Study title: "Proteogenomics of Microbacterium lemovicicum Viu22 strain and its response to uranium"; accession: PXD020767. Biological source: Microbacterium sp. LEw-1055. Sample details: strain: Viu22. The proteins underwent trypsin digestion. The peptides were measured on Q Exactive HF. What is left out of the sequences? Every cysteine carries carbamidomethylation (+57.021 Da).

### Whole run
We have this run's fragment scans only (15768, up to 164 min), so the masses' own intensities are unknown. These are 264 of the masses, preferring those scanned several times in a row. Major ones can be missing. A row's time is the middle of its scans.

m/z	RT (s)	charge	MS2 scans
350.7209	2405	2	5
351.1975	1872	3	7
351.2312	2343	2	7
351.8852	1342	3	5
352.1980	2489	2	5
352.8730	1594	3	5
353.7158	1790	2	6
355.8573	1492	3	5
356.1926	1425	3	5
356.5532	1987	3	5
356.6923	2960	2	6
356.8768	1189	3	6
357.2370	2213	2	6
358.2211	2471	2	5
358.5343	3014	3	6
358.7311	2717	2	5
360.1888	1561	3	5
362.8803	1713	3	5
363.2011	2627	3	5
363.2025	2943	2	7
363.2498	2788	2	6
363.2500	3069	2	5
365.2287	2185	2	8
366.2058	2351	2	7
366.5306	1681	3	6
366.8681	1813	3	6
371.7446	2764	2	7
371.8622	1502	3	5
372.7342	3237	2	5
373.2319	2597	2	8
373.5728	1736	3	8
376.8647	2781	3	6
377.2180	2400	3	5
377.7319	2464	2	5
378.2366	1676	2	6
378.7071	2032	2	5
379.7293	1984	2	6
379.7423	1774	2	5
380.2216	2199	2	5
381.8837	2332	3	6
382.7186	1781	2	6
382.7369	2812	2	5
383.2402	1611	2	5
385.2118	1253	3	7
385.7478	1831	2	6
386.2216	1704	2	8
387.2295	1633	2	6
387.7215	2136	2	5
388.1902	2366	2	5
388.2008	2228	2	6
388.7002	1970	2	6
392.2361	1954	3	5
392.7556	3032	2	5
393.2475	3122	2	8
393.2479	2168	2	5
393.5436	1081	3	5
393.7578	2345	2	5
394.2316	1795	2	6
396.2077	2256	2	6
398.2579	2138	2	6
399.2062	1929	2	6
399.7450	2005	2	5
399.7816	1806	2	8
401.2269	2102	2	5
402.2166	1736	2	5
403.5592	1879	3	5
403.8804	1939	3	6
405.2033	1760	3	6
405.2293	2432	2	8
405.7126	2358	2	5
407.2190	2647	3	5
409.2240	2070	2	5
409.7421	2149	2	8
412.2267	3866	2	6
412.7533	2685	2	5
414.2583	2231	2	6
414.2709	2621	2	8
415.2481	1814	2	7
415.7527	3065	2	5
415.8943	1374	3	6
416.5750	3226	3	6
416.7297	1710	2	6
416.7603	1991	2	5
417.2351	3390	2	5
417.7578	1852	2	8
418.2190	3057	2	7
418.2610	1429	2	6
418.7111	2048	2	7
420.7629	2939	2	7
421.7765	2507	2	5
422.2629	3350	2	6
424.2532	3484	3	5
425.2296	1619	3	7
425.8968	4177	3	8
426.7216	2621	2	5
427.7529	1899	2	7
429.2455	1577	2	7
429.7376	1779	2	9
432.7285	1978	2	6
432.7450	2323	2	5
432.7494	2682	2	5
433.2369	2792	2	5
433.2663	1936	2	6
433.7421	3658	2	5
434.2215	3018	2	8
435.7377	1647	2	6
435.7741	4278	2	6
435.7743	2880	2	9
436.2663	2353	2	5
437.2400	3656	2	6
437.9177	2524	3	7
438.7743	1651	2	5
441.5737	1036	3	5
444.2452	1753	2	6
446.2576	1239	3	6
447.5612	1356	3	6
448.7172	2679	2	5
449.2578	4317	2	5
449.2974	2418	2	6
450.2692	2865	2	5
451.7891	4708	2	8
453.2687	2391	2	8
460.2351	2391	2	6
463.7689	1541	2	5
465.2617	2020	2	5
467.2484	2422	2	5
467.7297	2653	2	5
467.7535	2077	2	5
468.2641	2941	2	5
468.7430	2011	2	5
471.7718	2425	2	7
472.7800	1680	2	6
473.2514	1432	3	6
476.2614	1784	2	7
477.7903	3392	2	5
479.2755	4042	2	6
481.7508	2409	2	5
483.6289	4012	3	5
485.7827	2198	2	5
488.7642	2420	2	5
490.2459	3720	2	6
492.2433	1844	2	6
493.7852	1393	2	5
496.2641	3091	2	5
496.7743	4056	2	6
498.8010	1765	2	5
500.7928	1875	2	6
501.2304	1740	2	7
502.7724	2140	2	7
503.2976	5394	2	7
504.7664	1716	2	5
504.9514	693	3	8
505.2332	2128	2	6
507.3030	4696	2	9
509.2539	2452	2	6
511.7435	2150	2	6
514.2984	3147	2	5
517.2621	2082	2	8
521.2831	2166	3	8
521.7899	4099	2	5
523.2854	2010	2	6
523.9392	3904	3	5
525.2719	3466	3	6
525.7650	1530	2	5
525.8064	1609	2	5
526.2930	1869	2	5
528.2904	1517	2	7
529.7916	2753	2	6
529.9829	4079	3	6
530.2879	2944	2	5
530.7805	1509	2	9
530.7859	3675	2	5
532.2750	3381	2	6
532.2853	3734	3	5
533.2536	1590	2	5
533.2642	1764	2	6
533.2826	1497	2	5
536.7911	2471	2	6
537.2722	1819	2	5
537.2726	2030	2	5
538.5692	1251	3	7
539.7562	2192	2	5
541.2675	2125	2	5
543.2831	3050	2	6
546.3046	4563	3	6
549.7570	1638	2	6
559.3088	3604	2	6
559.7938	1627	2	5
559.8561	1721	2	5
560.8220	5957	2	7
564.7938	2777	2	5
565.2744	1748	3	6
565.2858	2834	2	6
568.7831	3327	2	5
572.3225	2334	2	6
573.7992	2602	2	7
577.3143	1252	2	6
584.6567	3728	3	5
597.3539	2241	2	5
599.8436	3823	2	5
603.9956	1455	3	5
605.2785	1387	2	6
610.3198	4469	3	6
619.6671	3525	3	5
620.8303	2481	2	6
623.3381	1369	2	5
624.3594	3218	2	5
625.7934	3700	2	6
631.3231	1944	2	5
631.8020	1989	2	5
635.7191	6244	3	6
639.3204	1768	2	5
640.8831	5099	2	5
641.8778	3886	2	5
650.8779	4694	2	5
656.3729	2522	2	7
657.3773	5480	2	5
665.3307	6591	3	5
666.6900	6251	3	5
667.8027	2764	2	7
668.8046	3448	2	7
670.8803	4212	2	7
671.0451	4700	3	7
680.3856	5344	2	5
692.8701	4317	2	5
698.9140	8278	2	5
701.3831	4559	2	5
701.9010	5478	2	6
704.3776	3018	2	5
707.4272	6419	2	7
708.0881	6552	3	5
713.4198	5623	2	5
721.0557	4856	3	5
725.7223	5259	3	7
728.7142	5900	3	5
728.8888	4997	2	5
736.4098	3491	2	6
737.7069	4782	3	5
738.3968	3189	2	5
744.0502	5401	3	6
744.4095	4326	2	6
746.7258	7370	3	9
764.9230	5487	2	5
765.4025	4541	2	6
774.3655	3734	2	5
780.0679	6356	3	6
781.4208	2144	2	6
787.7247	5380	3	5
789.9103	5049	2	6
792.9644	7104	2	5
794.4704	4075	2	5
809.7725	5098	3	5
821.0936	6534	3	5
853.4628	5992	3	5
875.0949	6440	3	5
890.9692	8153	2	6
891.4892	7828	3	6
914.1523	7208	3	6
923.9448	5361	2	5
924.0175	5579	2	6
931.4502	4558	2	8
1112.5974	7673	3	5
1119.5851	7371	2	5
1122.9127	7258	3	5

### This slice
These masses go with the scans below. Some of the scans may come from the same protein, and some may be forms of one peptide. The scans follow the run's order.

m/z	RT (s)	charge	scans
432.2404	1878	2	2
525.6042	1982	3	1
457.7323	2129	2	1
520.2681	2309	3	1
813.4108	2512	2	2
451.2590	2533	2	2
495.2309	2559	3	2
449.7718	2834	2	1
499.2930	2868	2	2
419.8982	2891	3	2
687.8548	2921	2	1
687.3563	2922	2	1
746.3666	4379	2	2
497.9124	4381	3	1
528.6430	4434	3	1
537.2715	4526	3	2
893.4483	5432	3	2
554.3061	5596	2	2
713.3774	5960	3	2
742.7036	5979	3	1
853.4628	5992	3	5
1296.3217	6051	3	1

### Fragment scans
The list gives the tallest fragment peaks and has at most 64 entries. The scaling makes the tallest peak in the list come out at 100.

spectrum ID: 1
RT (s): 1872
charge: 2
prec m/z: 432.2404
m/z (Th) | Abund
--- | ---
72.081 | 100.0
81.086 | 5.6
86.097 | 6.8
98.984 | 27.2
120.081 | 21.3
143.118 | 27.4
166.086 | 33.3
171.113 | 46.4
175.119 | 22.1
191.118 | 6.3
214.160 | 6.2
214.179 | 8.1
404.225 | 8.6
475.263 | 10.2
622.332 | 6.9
Suggested sequence: VAAFAAASR (99%)
Peak assignments:
m/z 175.119: y1
m/z 404.225: y4
m/z 475.263: y5
m/z 622.332: y6
m/z 171.113: b2
m/z 143.118: a2
m/z 72.081: imm. V
m/z 120.081: imm. F

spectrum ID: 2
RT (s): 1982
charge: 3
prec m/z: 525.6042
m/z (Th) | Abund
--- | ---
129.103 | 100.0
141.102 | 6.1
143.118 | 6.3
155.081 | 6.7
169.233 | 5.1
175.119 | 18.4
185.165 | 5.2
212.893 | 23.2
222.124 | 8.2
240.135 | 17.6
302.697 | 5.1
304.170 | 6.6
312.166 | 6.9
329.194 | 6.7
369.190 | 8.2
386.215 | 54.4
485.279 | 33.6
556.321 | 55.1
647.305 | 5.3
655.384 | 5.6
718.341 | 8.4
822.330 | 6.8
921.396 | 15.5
Suggested sequence: unidentified

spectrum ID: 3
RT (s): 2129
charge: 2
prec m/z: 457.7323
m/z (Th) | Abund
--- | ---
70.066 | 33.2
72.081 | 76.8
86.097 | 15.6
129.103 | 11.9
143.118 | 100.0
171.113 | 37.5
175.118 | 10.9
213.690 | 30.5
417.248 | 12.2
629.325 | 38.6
Suggested sequence: AVDPDELR (95%)
Peak assignments:
m/z 175.118: y1
m/z 417.248: y3
m/z 629.325: y5
m/z 171.113: b2
m/z 143.118: a2
m/z 70.066: imm. P
m/z 72.081: imm. V
m/z 86.097: imm. L/I

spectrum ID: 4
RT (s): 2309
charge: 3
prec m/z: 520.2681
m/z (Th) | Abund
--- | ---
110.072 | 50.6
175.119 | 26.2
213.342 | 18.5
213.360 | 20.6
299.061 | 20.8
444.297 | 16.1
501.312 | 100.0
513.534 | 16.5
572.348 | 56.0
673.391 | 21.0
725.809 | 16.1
Suggested sequence: SSEHSISSATAGGVLR (90%)
Peak assignments:
m/z 175.119: y1
m/z 444.297: y4
m/z 501.312: y5
m/z 572.348: y6
m/z 673.391: y7
m/z 110.072: imm. H

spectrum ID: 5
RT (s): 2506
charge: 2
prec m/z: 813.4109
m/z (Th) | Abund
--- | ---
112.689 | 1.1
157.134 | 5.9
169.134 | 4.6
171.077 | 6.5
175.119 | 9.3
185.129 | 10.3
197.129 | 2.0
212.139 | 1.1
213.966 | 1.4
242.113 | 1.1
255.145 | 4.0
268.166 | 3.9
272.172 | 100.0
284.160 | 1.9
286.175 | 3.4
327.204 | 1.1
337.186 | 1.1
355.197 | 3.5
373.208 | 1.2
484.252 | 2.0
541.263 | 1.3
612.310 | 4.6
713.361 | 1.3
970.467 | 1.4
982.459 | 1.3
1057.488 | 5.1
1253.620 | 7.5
Suggested sequence: LATSPVSEQTGAPDPR (99%)
Peak assignments:
m/z 175.119: y1
m/z 272.172: y2
m/z 484.252: y4
m/z 612.310: y6
m/z 713.361: y7
m/z 970.467: y9
m/z 1057.488: y10
m/z 1253.620: y12
m/z 185.129: b2
m/z 286.175: b3
m/z 373.208: b4
m/z 255.145: y2-NH3
m/z 268.166: b3-H2O
m/z 355.197: b4-H2O
m/z 157.134: a2
m/z 169.134: internal-PV-CO
m/z 197.129: internal-PV
m/z 284.160: internal-SPV
m/z 541.263: internal-PVSEQ

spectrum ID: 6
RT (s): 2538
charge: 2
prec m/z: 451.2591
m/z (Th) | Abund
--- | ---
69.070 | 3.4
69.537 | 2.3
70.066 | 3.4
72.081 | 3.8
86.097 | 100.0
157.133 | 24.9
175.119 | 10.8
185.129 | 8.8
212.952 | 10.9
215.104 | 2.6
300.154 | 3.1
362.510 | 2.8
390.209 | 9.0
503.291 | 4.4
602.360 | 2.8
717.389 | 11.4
Suggested sequence: IADVLSQR (99%)
Peak assignments:
m/z 175.119: y1
m/z 390.209: y3
m/z 503.291: y4
m/z 602.360: y5
m/z 717.389: y6
m/z 185.129: b2
m/z 300.154: b3
m/z 157.133: a2
m/z 215.104: internal-DV
m/z 72.081: imm. V
m/z 86.097: imm. L/I

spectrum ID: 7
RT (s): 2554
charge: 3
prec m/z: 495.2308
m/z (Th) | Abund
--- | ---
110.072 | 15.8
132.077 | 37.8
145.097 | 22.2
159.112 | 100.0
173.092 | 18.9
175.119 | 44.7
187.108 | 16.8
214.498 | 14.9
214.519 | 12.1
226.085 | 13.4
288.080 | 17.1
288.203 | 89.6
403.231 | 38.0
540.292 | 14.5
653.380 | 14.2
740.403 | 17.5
Suggested sequence: NQDGDDVSLHDLR (99%)
Peak assignments:
m/z 175.119: y1
m/z 288.203: y2
m/z 403.231: y3
m/z 540.292: y4
m/z 653.380: y5
m/z 740.403: y6
m/z 226.085: b2-NH3
m/z 159.112: internal-VS-CO
m/z 187.108: internal-VS
m/z 288.080: internal-DGD
m/z 110.072: imm. H

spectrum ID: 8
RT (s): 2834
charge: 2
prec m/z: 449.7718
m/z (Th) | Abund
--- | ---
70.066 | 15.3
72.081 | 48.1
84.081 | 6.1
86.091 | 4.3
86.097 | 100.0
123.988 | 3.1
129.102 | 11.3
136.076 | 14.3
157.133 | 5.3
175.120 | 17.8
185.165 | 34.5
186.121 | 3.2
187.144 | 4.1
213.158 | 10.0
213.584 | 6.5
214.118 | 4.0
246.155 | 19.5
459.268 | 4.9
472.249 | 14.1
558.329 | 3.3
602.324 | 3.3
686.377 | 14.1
Suggested sequence: IVTLPEAR (98%)
Peak assignments:
m/z 175.120: y1
m/z 246.155: y2
m/z 472.249: y4
m/z 686.377: y6
m/z 213.158: b2
m/z 185.165: a2
m/z 70.066: imm. P
m/z 72.081: imm. V
m/z 86.097: imm. L/I

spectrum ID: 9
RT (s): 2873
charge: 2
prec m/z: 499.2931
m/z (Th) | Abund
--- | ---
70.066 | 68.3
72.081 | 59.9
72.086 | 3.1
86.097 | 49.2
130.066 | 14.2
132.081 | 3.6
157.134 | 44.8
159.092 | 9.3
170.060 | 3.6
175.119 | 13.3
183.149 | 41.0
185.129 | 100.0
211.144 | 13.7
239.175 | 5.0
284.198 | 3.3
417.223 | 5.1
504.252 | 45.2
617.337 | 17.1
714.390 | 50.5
Suggested sequence: IAVPLSGNAR (99%)
Peak assignments:
m/z 175.119: y1
m/z 417.223: y4
m/z 504.252: y5
m/z 617.337: y6
m/z 714.390: y7
m/z 185.129: b2
m/z 284.198: b3
m/z 157.134: a2
m/z 183.149: internal-PL-CO
m/z 211.144: internal-PL
m/z 70.066: imm. P
m/z 72.081: imm. V
m/z 86.097: imm. L/I

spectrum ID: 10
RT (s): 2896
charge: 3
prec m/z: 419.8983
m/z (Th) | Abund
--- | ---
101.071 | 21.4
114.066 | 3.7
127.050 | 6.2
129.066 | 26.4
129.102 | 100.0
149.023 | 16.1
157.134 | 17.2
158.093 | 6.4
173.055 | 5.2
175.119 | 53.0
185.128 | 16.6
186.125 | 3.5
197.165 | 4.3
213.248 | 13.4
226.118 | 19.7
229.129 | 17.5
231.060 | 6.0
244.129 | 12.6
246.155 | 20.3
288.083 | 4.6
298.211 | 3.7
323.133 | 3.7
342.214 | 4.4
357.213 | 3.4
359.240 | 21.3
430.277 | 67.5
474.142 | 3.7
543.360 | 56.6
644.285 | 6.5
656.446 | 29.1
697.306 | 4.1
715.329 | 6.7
Suggested sequence: AGDDDKIIAIAR (99%)
Peak assignments:
m/z 175.119: y1
m/z 246.155: y2
m/z 359.240: y3
m/z 430.277: y4
m/z 543.360: y5
m/z 656.446: y6
m/z 129.066: b2
m/z 474.142: b5
m/z 715.329: b7
m/z 158.093: y1-NH3
m/z 229.129: y2-NH3
m/z 342.214: y3-NH3
m/z 101.071: a2
m/z 157.134: internal-IA-CO
m/z 173.055: internal-GD
m/z 185.128: internal-IA
m/z 231.060: internal-DD
m/z 244.129: internal-DK
m/z 288.083: internal-GDD
m/z 298.211: internal-IIA
m/z 357.213: internal-DKI

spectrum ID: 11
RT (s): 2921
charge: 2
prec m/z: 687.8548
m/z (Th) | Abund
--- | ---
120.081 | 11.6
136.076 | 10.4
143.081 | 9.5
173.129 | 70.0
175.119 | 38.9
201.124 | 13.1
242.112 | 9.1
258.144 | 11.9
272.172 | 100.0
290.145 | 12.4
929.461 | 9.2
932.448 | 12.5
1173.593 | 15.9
Suggested sequence: TVGAIATANGIDDR picked at isotope +1 (90%)
Peak assignments:
m/z 175.119: y1
m/z 290.145: y2
m/z 932.448: y9
m/z 1173.593: y12
m/z 201.124: b2
m/z 258.144: b3
m/z 173.129: a2

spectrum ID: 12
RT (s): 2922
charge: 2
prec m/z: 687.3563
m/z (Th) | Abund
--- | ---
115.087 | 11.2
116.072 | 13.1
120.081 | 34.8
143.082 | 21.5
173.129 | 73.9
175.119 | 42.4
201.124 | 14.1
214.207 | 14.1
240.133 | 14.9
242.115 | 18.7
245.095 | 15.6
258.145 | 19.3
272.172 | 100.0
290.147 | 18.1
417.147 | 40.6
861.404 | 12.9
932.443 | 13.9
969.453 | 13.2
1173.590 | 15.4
Suggested sequence: TVGAIATANGIDDR (90%)
Peak assignments:
m/z 175.119: y1
m/z 290.147: y2
m/z 861.404: y8
m/z 932.443: y9
m/z 1173.590: y12
m/z 201.124: b2
m/z 258.145: b3
m/z 240.133: b3-H2O
m/z 173.129: a2

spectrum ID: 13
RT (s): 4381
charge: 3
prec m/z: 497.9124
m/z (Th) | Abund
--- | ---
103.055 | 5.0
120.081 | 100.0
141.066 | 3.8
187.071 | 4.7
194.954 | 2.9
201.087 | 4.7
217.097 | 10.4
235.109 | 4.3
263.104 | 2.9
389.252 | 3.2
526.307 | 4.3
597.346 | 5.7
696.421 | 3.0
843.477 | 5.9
Suggested sequence: FDGEAEFVAHITR (99%)
Peak assignments:
m/z 389.252: y3
m/z 526.307: y4
m/z 597.346: y5
m/z 696.421: y6
m/z 843.477: y7
m/z 263.104: b2
m/z 235.109: a2
m/z 187.071: internal-GE
m/z 201.087: internal-EA
m/z 120.081: imm. F

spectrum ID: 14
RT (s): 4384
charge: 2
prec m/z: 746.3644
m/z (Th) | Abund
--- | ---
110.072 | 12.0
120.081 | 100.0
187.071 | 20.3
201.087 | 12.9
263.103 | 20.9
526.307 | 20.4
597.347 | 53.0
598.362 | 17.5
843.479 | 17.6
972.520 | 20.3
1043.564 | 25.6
Same neutral mass as scan 13, at another charge and at about the same time. Shared peaks include that scan's b2, y4, y5 and y7.
Suggested sequence: FDGEAEFVAHITR (99%)
Peak assignments:
m/z 526.307: y4
m/z 597.347: y5
m/z 843.479: y7
m/z 972.520: y8
m/z 1043.564: y9
m/z 263.103: b2
m/z 187.071: internal-GE
m/z 201.087: internal-EA
m/z 110.072: imm. H
m/z 120.081: imm. F

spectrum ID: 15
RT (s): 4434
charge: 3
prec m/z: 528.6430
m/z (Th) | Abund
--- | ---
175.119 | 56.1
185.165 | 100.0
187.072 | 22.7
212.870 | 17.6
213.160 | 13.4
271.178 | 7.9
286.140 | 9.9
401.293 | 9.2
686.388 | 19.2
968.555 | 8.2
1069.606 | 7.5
Suggested sequence: IVGEVTADRLEILR (60%)
Peak assignments:
m/z 175.119: y1
m/z 401.293: y3
m/z 686.388: y12++
m/z 213.160: b2
m/z 271.178: y2-NH3
m/z 968.555: y8-NH3
m/z 1069.606: y9-NH3
m/z 185.165: a2
m/z 187.072: internal-GE
m/z 286.140: internal-VGE

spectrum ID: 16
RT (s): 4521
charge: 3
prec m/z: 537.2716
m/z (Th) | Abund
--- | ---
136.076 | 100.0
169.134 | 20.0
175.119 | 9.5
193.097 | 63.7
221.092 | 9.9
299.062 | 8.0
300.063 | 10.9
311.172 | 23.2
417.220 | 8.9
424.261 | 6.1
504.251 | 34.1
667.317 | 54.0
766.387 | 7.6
Suggested sequence: GYEAPVNLVYSAGNR (90%)
Peak assignments:
m/z 175.119: y1
m/z 417.220: y4
m/z 504.251: y5
m/z 667.317: y6
m/z 766.387: y7
m/z 221.092: b2
m/z 193.097: a2
m/z 311.172: internal-PVN
m/z 136.076: imm. Y

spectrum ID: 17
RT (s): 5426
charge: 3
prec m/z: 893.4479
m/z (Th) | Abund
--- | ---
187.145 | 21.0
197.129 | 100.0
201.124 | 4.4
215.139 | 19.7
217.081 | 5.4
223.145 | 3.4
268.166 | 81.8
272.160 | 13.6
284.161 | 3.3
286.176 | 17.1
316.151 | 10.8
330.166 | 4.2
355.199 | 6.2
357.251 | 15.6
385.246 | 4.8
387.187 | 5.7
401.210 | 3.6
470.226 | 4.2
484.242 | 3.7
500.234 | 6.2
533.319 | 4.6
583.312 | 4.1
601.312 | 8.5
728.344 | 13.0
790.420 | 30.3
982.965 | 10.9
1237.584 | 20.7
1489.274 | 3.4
Suggested sequence: ITAVTDLPVSTDLDAGFGDAGETTRR (90%)
Peak assignments:
m/z 533.319: y4
m/z 790.420: y7
m/z 1237.584: y12
m/z 982.965: y19++
m/z 215.139: b2
m/z 286.176: b3
m/z 385.246: b4
m/z 601.312: b6
m/z 197.129: b2-H2O
m/z 268.166: b3-H2O
m/z 583.312: b6-H2O
m/z 187.145: a2
m/z 357.251: a4
m/z 201.124: internal-VT
m/z 217.081: internal-TD
m/z 272.160: internal-TAV
m/z 284.161: internal-PVS
m/z 316.151: internal-VTD
m/z 330.166: internal-TDL
m/z 387.187: internal-AVTD
m/z 500.234: internal-PVSTD

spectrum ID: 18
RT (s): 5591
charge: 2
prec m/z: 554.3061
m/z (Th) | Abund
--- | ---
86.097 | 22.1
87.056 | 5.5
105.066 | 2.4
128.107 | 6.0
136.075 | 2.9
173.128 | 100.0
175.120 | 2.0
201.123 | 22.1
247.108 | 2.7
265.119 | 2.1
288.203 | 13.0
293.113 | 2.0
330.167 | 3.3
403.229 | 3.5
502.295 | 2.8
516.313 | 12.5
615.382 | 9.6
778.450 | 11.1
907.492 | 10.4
Suggested sequence: SIEYVLDRL (99%)
Peak assignments:
m/z 288.203: y2
m/z 403.229: y3
m/z 516.313: y4
m/z 615.382: y5
m/z 778.450: y6
m/z 907.492: y7
m/z 201.123: b2
m/z 330.167: b3
m/z 173.128: a2
m/z 265.119: internal-EY-CO
m/z 293.113: internal-EY
m/z 86.097: imm. L/I
m/z 136.075: imm. Y

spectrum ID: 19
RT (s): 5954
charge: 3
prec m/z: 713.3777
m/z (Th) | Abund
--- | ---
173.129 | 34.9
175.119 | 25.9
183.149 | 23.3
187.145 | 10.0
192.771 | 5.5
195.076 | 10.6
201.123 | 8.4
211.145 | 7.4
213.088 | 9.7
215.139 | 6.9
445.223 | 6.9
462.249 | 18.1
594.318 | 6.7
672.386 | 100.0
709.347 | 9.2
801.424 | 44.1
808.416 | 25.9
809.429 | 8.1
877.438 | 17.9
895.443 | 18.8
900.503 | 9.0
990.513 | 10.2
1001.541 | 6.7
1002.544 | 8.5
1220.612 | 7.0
Suggested sequence: TLEHLDVSLETVEPIMGVR (99%)
Peak assignments:
m/z 175.119: y1
m/z 462.249: y4
m/z 672.386: y6
m/z 801.424: y7
m/z 900.503: y8
m/z 1001.541: y9
m/z 215.139: b2
m/z 594.318: b5
m/z 709.347: b6
m/z 808.416: b7
m/z 895.443: b8
m/z 445.223: y4-NH3
m/z 877.438: b8-H2O
m/z 990.513: b9-H2O
m/z 1220.612: b11-H2O
m/z 187.145: a2
m/z 173.129: internal-SL-CO
m/z 183.149: internal-PI-CO
m/z 201.123: internal-SL
m/z 211.145: internal-PI
m/z 1002.544: y9 isotope

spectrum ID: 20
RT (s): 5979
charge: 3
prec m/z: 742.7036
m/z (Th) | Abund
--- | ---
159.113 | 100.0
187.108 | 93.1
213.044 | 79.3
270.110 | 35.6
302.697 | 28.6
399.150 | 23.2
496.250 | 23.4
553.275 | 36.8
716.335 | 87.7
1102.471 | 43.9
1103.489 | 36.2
Suggested sequence: SVLTPGDEVLLGDDVYGGTYR (90%)
Peak assignments:
m/z 496.250: y4
m/z 553.275: y5
m/z 716.335: y6
m/z 1102.471: y10
m/z 187.108: b2
m/z 159.113: a2
m/z 270.110: internal-PGD
m/z 399.150: internal-PGDE

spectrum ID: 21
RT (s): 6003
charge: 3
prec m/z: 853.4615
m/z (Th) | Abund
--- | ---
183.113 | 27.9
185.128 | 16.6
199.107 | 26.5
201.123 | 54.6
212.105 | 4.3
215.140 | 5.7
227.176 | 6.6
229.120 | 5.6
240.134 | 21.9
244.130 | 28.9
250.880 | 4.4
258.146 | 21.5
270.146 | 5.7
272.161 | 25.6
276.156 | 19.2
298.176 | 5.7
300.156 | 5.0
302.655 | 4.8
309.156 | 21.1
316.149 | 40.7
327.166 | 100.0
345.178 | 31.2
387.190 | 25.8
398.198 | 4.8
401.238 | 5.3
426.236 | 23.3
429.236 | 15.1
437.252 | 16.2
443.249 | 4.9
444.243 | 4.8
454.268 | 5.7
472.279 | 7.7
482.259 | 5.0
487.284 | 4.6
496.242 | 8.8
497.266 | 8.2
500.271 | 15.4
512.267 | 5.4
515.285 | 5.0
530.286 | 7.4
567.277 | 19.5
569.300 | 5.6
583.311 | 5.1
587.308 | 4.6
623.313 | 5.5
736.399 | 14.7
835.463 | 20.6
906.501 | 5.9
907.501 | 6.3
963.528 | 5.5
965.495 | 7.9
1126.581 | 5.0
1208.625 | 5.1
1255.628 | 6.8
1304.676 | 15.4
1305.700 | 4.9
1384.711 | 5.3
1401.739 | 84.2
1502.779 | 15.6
Suggested sequence: SGVTVALSDILTPPNKGEIVAGYEK (90%)
Peak assignments:
m/z 276.156: y2
m/z 496.242: y4
m/z 567.277: y5
m/z 965.495: y9
m/z 1304.676: y12
m/z 1401.739: y13
m/z 1502.779: y14
m/z 244.130: b3
m/z 345.178: b4
m/z 444.243: b5
m/z 515.285: b6
m/z 258.146: y2-H2O
m/z 1384.711: y13-NH3
m/z 327.166: b4-H2O
m/z 426.236: b5-H2O
m/z 497.266: b6-H2O
m/z 487.284: a6
m/z 183.113: internal-VT-H2O
m/z 185.128: internal-AL
m/z 199.107: internal-TP
m/z 201.123: internal-VT
m/z 212.105: internal-PN
m/z 215.140: internal-LT
m/z 227.176: internal-IL
m/z 229.120: internal-DI
m/z 272.161: internal-TVA
m/z 300.156: internal-GEI
m/z 309.156: internal-PPN
m/z 316.149: internal-LSD
m/z 387.190: internal-ALSD
m/z 429.236: internal-LSDI
m/z 437.252: internal-PPNK
m/z 443.249: internal-DILT
m/z 623.313: internal-PPNKGE

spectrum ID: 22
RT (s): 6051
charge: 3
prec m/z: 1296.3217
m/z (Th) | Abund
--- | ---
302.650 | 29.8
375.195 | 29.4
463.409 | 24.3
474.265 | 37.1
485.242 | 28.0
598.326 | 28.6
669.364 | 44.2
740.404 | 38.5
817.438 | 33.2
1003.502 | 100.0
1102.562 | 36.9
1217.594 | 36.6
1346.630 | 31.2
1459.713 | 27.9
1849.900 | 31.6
Suggested sequence: RQEALAAGKQELAASSLDAQFNQLEDVGELTEVEAR (90%)
Peak assignments:
m/z 375.195: y3
m/z 474.265: y4
m/z 817.438: y7
m/z 1003.502: y9
m/z 1102.562: y10
m/z 1217.594: y11
m/z 1346.630: y12
m/z 1459.713: y13
m/z 485.242: b4
m/z 598.326: b5
m/z 669.364: b6
m/z 740.404: b7

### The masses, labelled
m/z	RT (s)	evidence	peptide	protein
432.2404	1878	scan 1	VAAFAAASR	-
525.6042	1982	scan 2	no label	-
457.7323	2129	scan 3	AVDPDELR	-
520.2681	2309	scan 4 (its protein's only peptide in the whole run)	SSEHSISSATAGGVLR	ddl (rests on one peptide)
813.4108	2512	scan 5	LATSPVSEQTGAPDPR	-
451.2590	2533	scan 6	IADVLSQR	-
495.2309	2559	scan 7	NQDGDDVSLHDLR	-
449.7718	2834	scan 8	IVTLPEAR	alanine transaminase (A0A2T7WYV5)
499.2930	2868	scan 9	IAVPLSGNAR	-
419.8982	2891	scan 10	AGDDDKIIAIAR	-
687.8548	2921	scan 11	TVGAIATANGIDDR picked at isotope +1	-
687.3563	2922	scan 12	TVGAIATANGIDDR	-
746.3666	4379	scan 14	FDGEAEFVAHITR	-
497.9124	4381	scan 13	FDGEAEFVAHITR	-
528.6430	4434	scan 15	IVGEVTADRLEILR (uncertain)	guaA, if the peptide is right
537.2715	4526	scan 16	GYEAPVNLVYSAGNR	-
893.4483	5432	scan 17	ITAVTDLPVSTDLDAGFGDAGETTRR	-
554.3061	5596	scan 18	SIEYVLDRL	-
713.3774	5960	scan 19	TLEHLDVSLETVEPIMGVR	-
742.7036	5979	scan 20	SVLTPGDEVLLGDDVYGGTYR	-
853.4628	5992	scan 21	SGVTVALSDILTPPNKGEIVAGYEK	-
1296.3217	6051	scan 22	RQEALAAGKQELAASSLDAQFNQLEDVGELTEVEAR	-